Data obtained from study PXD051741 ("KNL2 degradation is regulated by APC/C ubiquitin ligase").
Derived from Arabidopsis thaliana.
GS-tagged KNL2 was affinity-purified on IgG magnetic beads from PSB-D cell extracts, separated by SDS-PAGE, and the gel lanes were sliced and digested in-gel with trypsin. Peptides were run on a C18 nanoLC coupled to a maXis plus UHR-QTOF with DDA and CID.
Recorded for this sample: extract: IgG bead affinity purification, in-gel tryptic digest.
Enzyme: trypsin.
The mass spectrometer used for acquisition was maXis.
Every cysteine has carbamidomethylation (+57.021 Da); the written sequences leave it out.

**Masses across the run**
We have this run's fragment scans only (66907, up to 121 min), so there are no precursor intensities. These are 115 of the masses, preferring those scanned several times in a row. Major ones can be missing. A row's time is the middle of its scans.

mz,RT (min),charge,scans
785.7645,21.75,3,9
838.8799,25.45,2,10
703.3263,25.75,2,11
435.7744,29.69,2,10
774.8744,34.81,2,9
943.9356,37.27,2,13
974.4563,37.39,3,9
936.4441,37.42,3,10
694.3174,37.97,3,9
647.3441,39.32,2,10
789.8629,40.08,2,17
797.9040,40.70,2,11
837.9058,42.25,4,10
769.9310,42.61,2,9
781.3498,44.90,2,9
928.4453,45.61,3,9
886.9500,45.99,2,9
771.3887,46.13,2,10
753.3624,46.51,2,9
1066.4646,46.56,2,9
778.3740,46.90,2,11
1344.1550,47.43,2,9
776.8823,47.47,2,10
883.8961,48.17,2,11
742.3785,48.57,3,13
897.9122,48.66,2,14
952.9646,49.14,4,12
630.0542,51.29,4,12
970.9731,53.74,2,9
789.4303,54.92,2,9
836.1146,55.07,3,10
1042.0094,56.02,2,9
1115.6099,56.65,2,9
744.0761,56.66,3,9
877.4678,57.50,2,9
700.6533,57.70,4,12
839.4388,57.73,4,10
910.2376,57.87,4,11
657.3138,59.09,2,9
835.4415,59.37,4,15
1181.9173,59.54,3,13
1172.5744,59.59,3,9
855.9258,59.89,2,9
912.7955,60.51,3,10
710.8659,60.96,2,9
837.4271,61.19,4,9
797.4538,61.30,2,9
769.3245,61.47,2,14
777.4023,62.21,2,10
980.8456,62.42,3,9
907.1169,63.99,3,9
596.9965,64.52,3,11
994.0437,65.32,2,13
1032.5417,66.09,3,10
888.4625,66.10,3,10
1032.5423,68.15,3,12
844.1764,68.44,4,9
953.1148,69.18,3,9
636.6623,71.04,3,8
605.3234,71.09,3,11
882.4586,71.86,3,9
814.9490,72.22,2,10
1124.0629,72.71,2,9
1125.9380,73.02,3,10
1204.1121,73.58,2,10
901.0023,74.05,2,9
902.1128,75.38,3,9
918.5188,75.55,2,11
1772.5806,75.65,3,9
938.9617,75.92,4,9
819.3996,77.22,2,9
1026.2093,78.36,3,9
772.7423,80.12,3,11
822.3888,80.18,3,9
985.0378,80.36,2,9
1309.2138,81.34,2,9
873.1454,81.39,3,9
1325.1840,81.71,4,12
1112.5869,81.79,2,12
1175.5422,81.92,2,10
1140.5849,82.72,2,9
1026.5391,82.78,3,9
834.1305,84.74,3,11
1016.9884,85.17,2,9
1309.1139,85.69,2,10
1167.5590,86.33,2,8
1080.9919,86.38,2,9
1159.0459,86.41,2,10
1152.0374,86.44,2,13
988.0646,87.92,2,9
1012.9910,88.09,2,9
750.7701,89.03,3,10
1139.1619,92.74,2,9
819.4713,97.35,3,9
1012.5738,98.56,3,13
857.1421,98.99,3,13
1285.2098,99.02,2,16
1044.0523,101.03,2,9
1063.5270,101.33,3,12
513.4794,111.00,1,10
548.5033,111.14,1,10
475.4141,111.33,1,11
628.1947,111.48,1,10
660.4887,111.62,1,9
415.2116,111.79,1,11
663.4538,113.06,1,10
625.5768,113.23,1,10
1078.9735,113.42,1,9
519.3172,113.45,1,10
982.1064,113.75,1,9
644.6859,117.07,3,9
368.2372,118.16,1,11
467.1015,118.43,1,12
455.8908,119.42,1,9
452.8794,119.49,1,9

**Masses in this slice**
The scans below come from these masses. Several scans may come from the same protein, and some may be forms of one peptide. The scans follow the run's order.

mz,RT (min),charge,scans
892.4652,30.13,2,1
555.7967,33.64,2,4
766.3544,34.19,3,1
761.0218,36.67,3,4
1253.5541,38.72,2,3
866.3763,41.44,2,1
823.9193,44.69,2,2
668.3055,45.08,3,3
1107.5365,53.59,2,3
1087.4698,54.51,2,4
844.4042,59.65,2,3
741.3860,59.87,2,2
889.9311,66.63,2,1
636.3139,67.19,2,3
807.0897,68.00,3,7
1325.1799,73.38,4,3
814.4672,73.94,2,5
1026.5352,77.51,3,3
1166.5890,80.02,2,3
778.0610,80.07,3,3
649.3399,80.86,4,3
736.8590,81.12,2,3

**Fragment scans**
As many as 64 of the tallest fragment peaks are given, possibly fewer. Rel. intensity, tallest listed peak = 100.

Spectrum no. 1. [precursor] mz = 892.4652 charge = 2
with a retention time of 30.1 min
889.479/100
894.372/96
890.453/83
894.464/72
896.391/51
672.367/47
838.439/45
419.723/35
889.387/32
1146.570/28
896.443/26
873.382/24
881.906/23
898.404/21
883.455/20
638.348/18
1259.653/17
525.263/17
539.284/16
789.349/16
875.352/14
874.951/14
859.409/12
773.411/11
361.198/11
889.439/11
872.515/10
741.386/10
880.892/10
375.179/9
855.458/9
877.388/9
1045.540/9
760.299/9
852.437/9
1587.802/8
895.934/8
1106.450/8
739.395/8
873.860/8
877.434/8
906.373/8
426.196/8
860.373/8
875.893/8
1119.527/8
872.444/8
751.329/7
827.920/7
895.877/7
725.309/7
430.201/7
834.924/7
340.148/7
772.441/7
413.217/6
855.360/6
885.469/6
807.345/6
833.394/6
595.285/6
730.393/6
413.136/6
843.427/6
Peak identities: y6 672.367 | y7 773.411 | y11 1146.570 | y12 1259.653 | y15 1587.802 | b5 525.263 | b6 638.348 | b7 739.395 | precursor-H2O^2 883.455
Ranked matches: {"VPEAQITNSATPTTTPR": "strong, 90%"}
Protein: SAP domain-containing protein (AXX17_At4g45060, A0A178V0X9)

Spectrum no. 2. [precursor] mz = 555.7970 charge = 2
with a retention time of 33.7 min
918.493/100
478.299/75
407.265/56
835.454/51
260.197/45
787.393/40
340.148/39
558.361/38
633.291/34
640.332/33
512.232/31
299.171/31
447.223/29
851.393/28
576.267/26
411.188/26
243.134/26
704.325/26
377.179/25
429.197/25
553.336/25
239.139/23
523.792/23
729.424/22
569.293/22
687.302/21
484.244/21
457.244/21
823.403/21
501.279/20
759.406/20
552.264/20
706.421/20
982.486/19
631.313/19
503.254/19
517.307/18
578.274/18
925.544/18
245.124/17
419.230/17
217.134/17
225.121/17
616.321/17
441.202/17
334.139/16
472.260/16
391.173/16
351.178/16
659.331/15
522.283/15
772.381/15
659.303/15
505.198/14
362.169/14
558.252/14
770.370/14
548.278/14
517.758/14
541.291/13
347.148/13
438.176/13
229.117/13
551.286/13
Peak identities: y2 260.197 | y3 407.265 | y4 478.299 | y6 706.421 | y7 835.454 | y8 982.486 | b5 633.291 | b6 704.325 | b7 851.393 | y8-CH4SO 918.493 | b5-CH4SO 569.293 | b6-CH4SO 640.332 | b6-NH3 687.302 | b7-CH4SO 787.393 | a3 377.179 | a7 823.403 | precursor-CH4SO^2 523.792 | DAF internal 334.139 | ELDA internal 429.197 | LDAF internal 447.223 | M[+15.9949]ELD internal 505.198
Ranked matches: {"KM[+15.9949]ELDAFLK": "very strong, 99%"}
Protein: ATP synthase subunit alpha, mitochondrial (ATPA, P92549)

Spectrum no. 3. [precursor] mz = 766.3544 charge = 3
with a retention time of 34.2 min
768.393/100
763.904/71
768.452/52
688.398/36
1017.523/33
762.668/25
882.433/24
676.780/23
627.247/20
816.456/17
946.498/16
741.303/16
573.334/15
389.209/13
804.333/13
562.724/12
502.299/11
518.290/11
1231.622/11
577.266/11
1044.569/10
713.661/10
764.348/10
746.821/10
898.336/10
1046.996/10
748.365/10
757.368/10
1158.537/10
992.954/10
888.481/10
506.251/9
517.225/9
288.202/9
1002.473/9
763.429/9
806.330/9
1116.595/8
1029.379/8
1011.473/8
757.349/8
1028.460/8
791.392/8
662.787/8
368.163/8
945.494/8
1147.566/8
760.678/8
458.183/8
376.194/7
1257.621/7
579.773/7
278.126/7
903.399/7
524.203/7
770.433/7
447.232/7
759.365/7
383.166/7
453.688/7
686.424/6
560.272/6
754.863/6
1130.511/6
Peak identities: y2 288.202 | y4 518.290 | y6 688.398 | y7 816.456 | y8 945.494 | y9 1044.569 | y19^3 713.661 | b4 383.166 | b9^2 453.688 | b11^2 562.724 | b12^2 627.247 | b13^2 676.780 | b14^2 741.303 | y18-NH3^2 992.954 | b3-H2O 278.126 | precursor-NH3^3 760.678
Ranked matches: {"SAHSPSSHDAM[+15.9949]EVEQGLTELR": "strong, 90%"}
Protein: Uncharacterized protein T31B5_80 (T31B5_80, Q9LYV0)

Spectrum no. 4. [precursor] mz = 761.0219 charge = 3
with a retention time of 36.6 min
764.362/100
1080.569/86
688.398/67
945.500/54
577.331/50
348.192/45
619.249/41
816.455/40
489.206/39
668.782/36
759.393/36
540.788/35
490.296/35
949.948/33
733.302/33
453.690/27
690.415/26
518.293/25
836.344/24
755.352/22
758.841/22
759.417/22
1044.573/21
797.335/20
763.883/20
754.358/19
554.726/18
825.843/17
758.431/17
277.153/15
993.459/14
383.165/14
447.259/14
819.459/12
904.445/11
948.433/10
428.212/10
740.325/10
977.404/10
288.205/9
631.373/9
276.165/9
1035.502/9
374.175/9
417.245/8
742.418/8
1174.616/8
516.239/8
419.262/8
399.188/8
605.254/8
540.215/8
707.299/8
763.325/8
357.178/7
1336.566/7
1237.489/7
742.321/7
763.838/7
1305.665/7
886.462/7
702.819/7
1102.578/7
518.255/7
Against scan 3, this peptide measures about 16.00 Da lighter. Recurring here: that scan's b4, b9^2, y2, y4, y6, y7, y8 and y9. Shifted by that mass, divided by the ion's charge: scan 3's b11^2 to 554.726, b12^2 to 619.249, b13^2 to 668.782, b14^2 to 733.302.
Peak identities: y2 288.205 | y3 417.245 | y4 518.293 | y5 631.373 | y6 688.398 | y7 816.455 | y8 945.500 | y9 1044.573 | y17^2 949.948 | y18^2 993.459 | b4 383.165 | b9^2 453.690 | b10 977.404 | b10^2 489.206 | b11^2 554.726 | b12 1237.489 | b12^2 619.249 | b13 1336.566 | b13^2 668.782 | b14^2 733.302 | b15^2 797.335 | b16^2 825.843 | precursor-NH3^3 755.352 | VEQ internal 357.178 | EQGL internal 428.212
Ranked matches: {"SAHSPSSHDAMEVEQGLTELR": "very strong, 99%"}
Protein: Uncharacterized protein T31B5_80 (T31B5_80, Q9LYV0)

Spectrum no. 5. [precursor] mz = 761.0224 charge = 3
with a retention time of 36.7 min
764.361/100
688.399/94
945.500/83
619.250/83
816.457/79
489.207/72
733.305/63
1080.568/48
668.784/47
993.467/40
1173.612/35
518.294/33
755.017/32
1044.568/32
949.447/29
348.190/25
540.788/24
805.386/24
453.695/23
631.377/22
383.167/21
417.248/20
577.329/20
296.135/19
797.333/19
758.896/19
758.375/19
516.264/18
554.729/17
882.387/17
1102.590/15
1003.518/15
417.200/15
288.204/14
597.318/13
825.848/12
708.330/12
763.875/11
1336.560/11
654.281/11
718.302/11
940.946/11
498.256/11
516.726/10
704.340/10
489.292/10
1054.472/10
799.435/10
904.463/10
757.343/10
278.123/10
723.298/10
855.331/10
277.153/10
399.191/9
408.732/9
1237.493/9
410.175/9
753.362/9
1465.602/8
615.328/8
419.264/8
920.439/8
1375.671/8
The same precursor as scan 4 and at about the same time. Shared peaks include that scan's y3, y4, y5, y6, y7, y8, y9 and y18^2.
Peak identities: y2 288.204 | y3 417.248 | y4 518.294 | y5 631.377 | y6 688.399 | y7 816.457 | y7^2 408.732 | y8 945.500 | y9 1044.568 | y10 1173.612 | y18^2 993.467 | y19^3 708.330 | b3 296.135 | b4 383.167 | b7 654.281 | b10^2 489.207 | b11^2 554.729 | b12 1237.493 | b12^2 619.250 | b13 1336.560 | b13^2 668.784 | b14 1465.602 | b14^2 733.305 | b15^2 797.333 | b16^2 825.848 | b17^2 882.387 | y7-NH3 799.435 | y14-H2O^2 805.386 | y17-H2O^2 940.946 | b3-H2O 278.123 | precursor-H2O^3 755.017
Ranked matches: {"SAHSPSSHDAMEVEQGLTELR": "very strong, 99%"}
Protein: Uncharacterized protein T31B5_80 (T31B5_80, Q9LYV0)

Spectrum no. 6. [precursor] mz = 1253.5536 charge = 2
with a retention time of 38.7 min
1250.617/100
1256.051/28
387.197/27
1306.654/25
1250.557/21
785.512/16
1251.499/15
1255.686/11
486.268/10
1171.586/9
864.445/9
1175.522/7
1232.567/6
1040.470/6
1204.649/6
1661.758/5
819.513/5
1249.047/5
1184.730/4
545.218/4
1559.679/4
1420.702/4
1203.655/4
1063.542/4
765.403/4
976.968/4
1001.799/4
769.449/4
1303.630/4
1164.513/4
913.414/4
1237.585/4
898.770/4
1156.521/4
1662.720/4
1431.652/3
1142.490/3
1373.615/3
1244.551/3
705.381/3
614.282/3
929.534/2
Peak identities: y3 387.197 | y4 486.268 | y13 1431.652 | y15 1661.758 | b5 545.218 | b11-H2O 1156.521 | precursor-H2O^2 1244.551
Ranked matches: {"EQTGESNVTEVGEADNTCVVPDR": "weak, 60%"}
Protein: YTH domain-containing protein ECT2 (ECT2, Q9LJE5), if the peptide is right

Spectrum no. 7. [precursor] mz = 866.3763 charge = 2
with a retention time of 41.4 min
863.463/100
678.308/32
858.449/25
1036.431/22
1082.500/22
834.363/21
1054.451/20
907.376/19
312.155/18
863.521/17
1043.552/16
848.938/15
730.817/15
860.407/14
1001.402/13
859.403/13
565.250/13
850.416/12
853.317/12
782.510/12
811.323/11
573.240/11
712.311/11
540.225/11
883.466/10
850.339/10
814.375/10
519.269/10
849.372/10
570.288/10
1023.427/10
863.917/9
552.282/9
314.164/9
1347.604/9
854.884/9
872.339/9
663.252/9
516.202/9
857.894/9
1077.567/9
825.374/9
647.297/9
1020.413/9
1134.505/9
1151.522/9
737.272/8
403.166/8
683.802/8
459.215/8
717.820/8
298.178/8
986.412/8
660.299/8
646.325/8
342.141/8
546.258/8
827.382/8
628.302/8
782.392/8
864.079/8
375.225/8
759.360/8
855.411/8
Peak identities: y6 678.308 | y7 825.374 | b7 907.376 | b8 1054.451 | y6-H2O 660.299 | y11-H2O^2 647.297 | b3-H2O 403.166 | b8-H2O 1036.431 | b11-H2O 1347.604
Ranked matches: {"EQYNKEDFPVDYAN": "weak, 60%"}
Protein: YTH domain-containing protein ECT2 (ECT2, Q9LJE5), if the peptide is right

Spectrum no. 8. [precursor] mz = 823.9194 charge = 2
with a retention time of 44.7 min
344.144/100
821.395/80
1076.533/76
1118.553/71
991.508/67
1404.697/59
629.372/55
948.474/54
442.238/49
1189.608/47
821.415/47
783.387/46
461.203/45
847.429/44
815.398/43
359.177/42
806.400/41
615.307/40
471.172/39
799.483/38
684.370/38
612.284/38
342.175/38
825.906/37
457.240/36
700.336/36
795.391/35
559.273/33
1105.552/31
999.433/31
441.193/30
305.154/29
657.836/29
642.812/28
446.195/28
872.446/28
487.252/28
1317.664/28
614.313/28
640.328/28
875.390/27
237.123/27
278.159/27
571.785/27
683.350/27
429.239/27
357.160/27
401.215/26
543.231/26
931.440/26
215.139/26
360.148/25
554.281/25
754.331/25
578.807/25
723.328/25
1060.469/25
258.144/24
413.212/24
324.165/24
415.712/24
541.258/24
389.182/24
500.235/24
Peak identities: -
Ranked matches: no confident match

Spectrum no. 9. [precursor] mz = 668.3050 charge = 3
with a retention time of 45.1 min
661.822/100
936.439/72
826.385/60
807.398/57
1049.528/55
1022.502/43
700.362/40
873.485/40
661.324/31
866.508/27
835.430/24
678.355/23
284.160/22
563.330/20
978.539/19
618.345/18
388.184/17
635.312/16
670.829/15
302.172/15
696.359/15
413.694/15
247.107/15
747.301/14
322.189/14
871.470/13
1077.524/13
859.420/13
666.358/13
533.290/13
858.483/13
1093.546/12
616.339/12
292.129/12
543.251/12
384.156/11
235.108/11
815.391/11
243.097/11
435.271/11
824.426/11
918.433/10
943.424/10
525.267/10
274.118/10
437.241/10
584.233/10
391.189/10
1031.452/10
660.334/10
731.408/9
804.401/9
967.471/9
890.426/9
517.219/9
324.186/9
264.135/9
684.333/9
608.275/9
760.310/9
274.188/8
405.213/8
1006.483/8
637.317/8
Peak identities: y5 543.251 | y7 826.385 | y7^2 413.694 | y9 1022.502 | y10 1093.546 | b2 235.108 | b5 584.233 | b6 747.301 | y4-H2O 388.184
Ranked matches: {"YAYEGYYAPVPWHDGSK": "strong, 90%"}
Protein: YTH domain-containing protein ECT2 (ECT2, Q9LJE5)

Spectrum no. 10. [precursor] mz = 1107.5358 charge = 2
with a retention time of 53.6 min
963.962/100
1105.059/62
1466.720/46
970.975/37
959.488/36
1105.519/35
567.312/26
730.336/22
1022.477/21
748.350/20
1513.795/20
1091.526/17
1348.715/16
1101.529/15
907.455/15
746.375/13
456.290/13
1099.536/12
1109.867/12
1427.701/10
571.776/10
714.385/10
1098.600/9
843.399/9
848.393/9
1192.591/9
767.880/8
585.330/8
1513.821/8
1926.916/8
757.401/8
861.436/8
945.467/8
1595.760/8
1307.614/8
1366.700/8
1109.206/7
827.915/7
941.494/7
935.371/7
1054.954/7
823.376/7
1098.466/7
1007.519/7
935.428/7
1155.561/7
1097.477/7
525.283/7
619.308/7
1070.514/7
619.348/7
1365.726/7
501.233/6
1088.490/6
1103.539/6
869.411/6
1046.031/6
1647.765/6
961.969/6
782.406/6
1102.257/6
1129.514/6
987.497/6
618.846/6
Peak identities: y5 567.312 | y8 907.455 | y9 1022.477 | y13 1466.720 | y14 1595.760 | y17 1926.916 | y17^2 963.962 | b6 619.308 | b7 748.350 | b11 1192.591 | b12 1307.614 | b15 1647.765 | y10-H2O 1103.539 | b7-H2O 730.336
Ranked matches: {"STVPFSEPFTVDPENPPPEK": "strong, 90%"}
Protein: NAD(P)-binding Rossmann-fold superfamily protein (At4g18810, F4JRN8)

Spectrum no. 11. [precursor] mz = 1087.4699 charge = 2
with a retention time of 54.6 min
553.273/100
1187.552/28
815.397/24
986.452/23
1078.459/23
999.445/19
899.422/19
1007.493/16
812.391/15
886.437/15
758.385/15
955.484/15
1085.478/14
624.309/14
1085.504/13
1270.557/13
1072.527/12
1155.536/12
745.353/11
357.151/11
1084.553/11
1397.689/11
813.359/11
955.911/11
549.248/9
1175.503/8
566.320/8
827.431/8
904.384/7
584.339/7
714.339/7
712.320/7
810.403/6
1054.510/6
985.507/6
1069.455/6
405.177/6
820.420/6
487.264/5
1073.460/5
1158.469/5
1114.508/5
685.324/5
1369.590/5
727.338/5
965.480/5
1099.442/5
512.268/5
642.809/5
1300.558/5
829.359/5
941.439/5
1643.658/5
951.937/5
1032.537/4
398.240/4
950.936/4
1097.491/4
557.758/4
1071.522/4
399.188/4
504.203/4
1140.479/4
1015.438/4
Peak identities: -
Ranked matches: none found

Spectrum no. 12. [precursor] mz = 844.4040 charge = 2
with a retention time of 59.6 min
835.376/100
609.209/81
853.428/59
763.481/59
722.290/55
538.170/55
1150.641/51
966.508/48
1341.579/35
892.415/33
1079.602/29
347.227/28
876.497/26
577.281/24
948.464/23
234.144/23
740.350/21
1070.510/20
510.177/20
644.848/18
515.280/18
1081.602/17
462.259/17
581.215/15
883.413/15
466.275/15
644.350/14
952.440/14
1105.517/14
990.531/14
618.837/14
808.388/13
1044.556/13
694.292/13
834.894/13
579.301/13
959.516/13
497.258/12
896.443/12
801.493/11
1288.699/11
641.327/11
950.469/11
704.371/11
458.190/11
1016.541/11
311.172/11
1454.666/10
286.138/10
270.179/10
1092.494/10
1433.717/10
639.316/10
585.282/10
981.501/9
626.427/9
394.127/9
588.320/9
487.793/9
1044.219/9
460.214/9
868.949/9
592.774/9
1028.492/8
Peak identities: y2 234.144 | y3 347.227 | y4 462.259 | y5 577.281 | y6 740.350 | y7 853.428 | y8 966.508 | y9 1079.602 | y10 1150.641 | y11^2 644.350 | b5 538.170 | b6 609.209 | b7 722.290 | b8 835.376 | b9 948.464 | b12 1341.579 | b13 1454.666 | a5 510.177 | a6 581.215 | YDD internal 394.127 | y11^2 M+1 644.848
Ranked matches: {"DN[-17.0265]GMHALIIYDDLSK": "moderate, 70%"}
Protein: ATP synthase subunit alpha, mitochondrial (ATPA, P92549), if the peptide is right

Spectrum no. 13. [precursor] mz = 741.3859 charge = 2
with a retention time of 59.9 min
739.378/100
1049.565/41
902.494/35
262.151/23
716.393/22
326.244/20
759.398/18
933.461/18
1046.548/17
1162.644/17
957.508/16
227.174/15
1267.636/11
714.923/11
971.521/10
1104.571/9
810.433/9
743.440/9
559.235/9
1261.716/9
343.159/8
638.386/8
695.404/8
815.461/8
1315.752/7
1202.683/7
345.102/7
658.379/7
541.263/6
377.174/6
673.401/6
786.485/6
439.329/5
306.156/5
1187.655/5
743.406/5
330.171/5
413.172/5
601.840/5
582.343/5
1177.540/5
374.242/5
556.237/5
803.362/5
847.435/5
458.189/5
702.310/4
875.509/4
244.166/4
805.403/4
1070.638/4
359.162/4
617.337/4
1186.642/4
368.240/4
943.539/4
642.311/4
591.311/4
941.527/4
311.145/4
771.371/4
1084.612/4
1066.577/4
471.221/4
Peak identities: y6 638.386 | y7 695.404 | y8 810.433 | y9 957.508 | y10 1104.571 | y11 1267.636
Ranked matches: {"TLYFFN[+0.9840]GPPSPLK": "strong, 90%"}
Protein: NAD(P)-binding Rossmann-fold superfamily protein (At4g18810, F4JRN8)

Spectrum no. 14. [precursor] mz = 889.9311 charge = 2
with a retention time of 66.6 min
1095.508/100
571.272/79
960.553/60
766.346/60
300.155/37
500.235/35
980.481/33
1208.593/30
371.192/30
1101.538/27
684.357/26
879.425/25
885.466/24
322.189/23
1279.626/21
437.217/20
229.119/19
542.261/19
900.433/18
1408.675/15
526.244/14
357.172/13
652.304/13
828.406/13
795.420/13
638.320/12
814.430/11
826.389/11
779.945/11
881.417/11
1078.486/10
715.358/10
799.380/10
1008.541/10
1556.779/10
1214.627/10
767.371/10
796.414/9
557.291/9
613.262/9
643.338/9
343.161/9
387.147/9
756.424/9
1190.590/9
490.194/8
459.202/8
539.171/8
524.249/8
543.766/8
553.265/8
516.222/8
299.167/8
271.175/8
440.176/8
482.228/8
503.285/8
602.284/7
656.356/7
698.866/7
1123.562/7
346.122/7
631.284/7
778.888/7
Peak identities: y2 322.189 | y3 437.217 | y5 652.304 | y6 766.346 | y7 879.425 | y8 980.481 | y9 1095.508 | y10 1208.593 | y11 1279.626 | y12 1408.675 | b2 229.119 | b3 300.155 | b4 371.192 | b5 500.235 | b6 571.272 | b7 684.357 | b8 799.380 | b9 900.433 | y9-NH3 1078.486 | y10-H2O 1190.590 | y14-NH3^2 767.371 | b5-H2O 482.228 | b6-H2O 553.265 | precursor-NH3^2 881.417 | AAEA internal 343.161
Ranked matches: {"DLAAEAIDTLNNTDFR": "very strong, 99%"}
Protein: RRM domain-containing protein (C24_LOCUS15513, A0A5S9XK88)

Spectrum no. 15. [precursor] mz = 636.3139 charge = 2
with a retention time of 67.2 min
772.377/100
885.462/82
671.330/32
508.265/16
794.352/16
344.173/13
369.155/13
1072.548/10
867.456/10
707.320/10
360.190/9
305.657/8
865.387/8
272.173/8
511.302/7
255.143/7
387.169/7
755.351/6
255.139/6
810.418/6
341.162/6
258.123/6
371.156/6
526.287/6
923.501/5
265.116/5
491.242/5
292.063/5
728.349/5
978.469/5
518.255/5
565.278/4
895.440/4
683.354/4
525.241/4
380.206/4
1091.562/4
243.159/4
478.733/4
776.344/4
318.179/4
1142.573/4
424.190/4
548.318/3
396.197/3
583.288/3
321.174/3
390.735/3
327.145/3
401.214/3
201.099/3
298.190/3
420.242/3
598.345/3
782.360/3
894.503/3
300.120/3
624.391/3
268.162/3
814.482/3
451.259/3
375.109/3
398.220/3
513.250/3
Peak identities: y3 508.265 | y4 671.330 | y5 772.377 | y6 885.462 | y8 1142.573 | b3 387.169 | y2-NH3 344.173 | y3-NH3 491.242 | y5-NH3 755.351 | y6-H2O 867.456 | b3-H2O 369.155 | b5-H2O 583.288 | AW internal 258.123 | TY internal 265.116
Ranked matches: {"EAWLTYFWR": "very strong, 99%"}
Protein: Uncharacterized protein T31B5_80 (T31B5_80, Q9LYV0)

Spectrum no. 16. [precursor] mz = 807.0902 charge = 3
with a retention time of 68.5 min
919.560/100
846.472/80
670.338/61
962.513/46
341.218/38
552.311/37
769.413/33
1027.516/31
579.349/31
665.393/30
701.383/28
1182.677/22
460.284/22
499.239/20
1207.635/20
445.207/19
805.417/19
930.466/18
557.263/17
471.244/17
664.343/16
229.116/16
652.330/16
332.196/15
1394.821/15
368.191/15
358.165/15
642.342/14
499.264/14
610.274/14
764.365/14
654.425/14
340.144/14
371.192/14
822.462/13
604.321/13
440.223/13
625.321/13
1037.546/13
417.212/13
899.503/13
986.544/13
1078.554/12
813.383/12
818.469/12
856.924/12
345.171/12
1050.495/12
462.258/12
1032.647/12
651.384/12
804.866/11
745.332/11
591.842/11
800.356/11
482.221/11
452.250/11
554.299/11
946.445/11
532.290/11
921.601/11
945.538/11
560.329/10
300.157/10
Peak identities: y7 822.462 | y13^2 769.413 | y16^2 962.513 | b2 229.116 | b6 625.321 | b9^2 499.239 | b11 1207.635 | b11^2 604.321 | y7-NH3 805.417
Ranked matches: {"LDPVAEEKDIPFSRLYGSNLR": "weak, 45%"}
Protein: Protein KINKY POLLEN (KIP, Q6IMT0), if the peptide is right

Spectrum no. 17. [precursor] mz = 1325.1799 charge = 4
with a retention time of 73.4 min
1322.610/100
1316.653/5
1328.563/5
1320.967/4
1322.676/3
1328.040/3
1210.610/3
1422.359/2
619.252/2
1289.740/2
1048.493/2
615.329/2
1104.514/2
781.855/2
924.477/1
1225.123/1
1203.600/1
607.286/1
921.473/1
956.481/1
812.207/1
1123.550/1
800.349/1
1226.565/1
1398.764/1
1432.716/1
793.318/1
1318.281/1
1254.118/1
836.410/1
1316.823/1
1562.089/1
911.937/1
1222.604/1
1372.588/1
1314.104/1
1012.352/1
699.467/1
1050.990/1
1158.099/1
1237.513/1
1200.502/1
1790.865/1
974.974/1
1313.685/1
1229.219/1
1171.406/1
Peak identities: -
Ranked matches: no peptide assigned

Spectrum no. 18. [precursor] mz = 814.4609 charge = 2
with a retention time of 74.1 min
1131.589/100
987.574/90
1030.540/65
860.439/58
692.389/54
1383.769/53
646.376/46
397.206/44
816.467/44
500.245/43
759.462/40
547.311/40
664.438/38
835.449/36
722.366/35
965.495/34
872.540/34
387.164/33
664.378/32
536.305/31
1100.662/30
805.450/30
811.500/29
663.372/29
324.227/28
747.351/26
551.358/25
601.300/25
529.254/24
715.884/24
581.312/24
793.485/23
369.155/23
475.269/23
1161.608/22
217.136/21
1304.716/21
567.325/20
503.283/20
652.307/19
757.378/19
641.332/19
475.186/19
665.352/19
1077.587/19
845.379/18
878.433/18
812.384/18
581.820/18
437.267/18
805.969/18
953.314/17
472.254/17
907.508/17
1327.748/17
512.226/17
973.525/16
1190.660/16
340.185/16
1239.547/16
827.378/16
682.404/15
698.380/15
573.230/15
Peak identities: y5 547.311 | y6 646.376 | y7 759.462 | y8 872.540 | y9 987.574 | y10 1100.662 | y13 1383.769 | y13^2 692.389 | b6 641.332 | a2 217.136 | precursor-H2O^2 805.450 | PEI internal 340.185 | LGPE internal 397.206
Ranked matches: {"MLGPEIDLIVADITK": "strong, 90%"}
Protein: NAD(P)-binding Rossmann-fold superfamily protein (At4g18810, F4JRN8)

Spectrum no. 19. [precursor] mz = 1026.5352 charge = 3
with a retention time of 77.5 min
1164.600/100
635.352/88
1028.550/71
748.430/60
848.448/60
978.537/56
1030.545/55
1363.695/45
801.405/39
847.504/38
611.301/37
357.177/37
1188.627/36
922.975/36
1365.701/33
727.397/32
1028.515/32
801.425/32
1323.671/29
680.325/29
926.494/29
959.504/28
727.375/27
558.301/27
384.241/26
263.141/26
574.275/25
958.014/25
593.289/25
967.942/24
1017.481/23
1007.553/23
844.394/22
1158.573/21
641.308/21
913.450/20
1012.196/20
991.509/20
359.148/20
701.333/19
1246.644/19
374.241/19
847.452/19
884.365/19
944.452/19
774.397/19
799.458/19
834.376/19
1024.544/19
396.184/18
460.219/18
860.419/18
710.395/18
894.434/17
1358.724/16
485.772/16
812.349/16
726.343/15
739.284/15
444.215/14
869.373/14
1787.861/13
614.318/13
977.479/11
Peak identities: y6 635.352 | y7 748.430 | y8 847.504 | y9 978.537 | y11 1164.600 | y13 1363.695 | b7 614.318 | b8 727.397 | b10 926.494 | b12 1188.627 | b14 1358.724 | b11-H2O 1007.553 | LNE internal 357.177
Ranked matches: {"VVSVGDGIAQVYGLNEIQAGEMVLFANGVK": "strong, 90%"}
Protein: ATP synthase subunit alpha, mitochondrial (ATPA, P92549)

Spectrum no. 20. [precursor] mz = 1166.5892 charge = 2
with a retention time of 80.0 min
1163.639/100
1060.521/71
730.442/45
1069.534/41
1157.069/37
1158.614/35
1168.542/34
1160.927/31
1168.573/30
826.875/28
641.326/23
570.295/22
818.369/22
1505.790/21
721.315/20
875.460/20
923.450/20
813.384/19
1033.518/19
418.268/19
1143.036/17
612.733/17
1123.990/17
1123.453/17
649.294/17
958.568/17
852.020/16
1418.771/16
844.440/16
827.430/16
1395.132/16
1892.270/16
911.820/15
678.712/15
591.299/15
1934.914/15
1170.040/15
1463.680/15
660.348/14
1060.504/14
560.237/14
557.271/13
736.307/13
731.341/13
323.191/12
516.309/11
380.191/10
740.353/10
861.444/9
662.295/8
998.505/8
Peak identities: y4 418.268 | y7 730.442 | y9 958.568 | y13 1418.771 | y14 1505.790 | y19 1934.914 | y21^2 1060.504 | b6 570.295 | b7 641.326
Ranked matches: {"VLGQGDADASDLMTDILAQVATK": "strong, 90%"}
Protein: AP-1 complex subunit gamma-1 (GAMMA-ADR, Q84K16)

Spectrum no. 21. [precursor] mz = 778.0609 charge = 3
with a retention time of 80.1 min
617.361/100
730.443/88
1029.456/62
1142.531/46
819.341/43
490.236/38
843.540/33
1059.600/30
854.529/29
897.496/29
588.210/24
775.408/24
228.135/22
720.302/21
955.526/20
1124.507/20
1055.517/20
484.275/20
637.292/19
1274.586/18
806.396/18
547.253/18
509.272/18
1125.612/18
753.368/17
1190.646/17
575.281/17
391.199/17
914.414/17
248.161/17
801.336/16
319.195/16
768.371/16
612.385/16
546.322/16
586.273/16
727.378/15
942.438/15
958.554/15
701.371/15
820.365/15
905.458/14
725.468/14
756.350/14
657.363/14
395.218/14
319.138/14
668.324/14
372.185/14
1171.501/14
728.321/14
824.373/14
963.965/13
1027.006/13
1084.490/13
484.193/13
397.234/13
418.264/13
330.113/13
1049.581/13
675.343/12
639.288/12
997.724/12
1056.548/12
The same neutral mass as scan 20, in a different charge state and at about the same time. Recurring here: that scan's y4, y7 and y9.
Peak identities: y2 248.161 | y3 319.195 | y4 418.264 | y5 546.322 | y6 617.361 | y7 730.443 | y9 958.554 | y10 1059.600 | y11 1190.646 | b8 756.350 | b10 914.414 | b11 1029.456 | b12 1142.531 | y13-NH3^2 701.371 | b12-H2O 1124.507
Ranked matches: {"VLGQGDADASDLMTDILAQVATK": "very strong, 99%"}
Protein: AP-1 complex subunit gamma-1 (GAMMA-ADR, Q84K16)

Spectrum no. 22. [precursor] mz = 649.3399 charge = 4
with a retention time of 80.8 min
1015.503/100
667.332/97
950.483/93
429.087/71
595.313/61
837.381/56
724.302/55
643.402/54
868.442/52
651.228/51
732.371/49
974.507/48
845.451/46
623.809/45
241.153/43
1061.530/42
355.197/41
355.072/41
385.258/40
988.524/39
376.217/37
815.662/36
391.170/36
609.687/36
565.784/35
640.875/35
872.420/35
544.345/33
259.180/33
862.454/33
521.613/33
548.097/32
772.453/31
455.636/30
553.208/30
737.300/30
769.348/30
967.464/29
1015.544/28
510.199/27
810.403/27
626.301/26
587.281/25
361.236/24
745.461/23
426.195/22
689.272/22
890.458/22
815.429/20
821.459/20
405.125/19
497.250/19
Peak identities: y5 595.313 | y6 732.371 | y7 845.451 | y8 974.507 | y9 1061.530 | y11^2 623.809 | y12^2 667.332 | b6 724.302 | b7 837.381 | b8 950.483
Ranked matches: {"DDVWHALIVVISNASELHGYTVR": "strong, 90%"}
Protein: AP-1 complex subunit gamma-1 (GAMMA-ADR, Q84K16)

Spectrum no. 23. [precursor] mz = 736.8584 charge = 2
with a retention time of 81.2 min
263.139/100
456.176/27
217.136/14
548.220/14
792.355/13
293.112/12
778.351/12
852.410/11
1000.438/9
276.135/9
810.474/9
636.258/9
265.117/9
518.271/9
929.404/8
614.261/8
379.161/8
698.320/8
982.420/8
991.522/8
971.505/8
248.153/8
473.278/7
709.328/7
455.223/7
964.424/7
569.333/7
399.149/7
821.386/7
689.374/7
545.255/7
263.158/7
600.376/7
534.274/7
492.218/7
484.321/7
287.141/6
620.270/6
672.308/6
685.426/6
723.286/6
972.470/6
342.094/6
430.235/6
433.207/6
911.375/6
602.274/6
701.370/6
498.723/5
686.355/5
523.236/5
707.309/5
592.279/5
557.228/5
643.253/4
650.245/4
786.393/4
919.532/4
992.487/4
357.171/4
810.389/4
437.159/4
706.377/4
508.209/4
Peak identities: y2 263.139 | y4 473.278 | b2 293.112 | b3 456.176 | b7 929.404 | b8 1000.438 | b8-H2O 982.420 | a2 265.117
Ranked matches: {"YEYWSSLAPLPF": "moderate, 70%"}
Protein: Uncharacterized protein T31B5_80 (T31B5_80, Q9LYV0), if the peptide is right

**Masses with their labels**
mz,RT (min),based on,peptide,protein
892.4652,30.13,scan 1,VPEAQITNSATPTTTPR,SAP domain-containing protein (A0A178V0X9)
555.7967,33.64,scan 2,KM[+15.9949]ELDAFLK,ATPA
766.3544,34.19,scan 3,SAHSPSSHDAM[+15.9949]EVEQGLTELR,Uncharacterized protein T31B5_80 (Q9LYV0)
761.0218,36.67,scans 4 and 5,SAHSPSSHDAMEVEQGLTELR,Uncharacterized protein T31B5_80 (Q9LYV0)
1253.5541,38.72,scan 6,EQTGESNVTEVGEADNTCVVPDR (uncertain),"ECT2, if the peptide is right"
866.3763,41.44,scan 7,EQYNKEDFPVDYAN (uncertain),"ECT2, if the peptide is right"
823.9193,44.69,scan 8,unlabelled,-
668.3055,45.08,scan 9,YAYEGYYAPVPWHDGSK,ECT2
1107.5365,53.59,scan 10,STVPFSEPFTVDPENPPPEK,NAD(P)-binding Rossmann-fold superfamily protein (F4JRN8)
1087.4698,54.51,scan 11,unlabelled,-
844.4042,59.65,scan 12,DN[-17.0265]GMHALIIYDDLSK (uncertain),"ATPA, if the peptide is right"
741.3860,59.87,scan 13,TLYFFN[+0.9840]GPPSPLK,NAD(P)-binding Rossmann-fold superfamily protein (F4JRN8)
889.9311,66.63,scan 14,DLAAEAIDTLNNTDFR,RRM domain-containing protein (A0A5S9XK88)
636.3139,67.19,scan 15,EAWLTYFWR,Uncharacterized protein T31B5_80 (Q9LYV0)
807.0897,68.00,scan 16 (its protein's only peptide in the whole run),LDPVAEEKDIPFSRLYGSNLR (only a guess),"KIP, if the peptide is right (rests on one peptide)"
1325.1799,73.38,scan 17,unlabelled,-
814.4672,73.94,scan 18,MLGPEIDLIVADITK,NAD(P)-binding Rossmann-fold superfamily protein (F4JRN8)
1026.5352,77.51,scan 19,VVSVGDGIAQVYGLNEIQAGEMVLFANGVK,ATPA
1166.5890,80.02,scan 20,VLGQGDADASDLMTDILAQVATK,GAMMA-ADR
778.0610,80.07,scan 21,VLGQGDADASDLMTDILAQVATK,GAMMA-ADR
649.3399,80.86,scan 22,DDVWHALIVVISNASELHGYTVR,GAMMA-ADR
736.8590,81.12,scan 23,YEYWSSLAPLPF (uncertain),"Uncharacterized protein T31B5_80 (Q9LYV0), if the peptide is right"

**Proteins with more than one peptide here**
- Scans 2 and 19: 2 peptides of ATP synthase subunit alpha, mitochondrial (ATPA, P92549). These scans cover residues 33-62 and 492-500 of its 507 residues. Scan 12 may belong here too.
- Scans 3, 4, 5 and 15: 2 peptides of Uncharacterized protein T31B5_80 (T31B5_80, Q9LYV0). These scans cover residues 509-517 and 540-560 of its 576 residues. Scan 23 may belong here too.
- Scans 10, 13 and 18: 3 peptides of NAD(P)-binding Rossmann-fold superfamily protein (At4g18810, F4JRN8). These scans cover residues 86-98, 162-176 and 551-570 of its 627 residues.
- Scans 20, 21 and 22: 2 peptides of AP-1 complex subunit gamma-1 (GAMMA-ADR, Q84K16). These scans cover residues 259-281 and 439-461 of its 876 residues.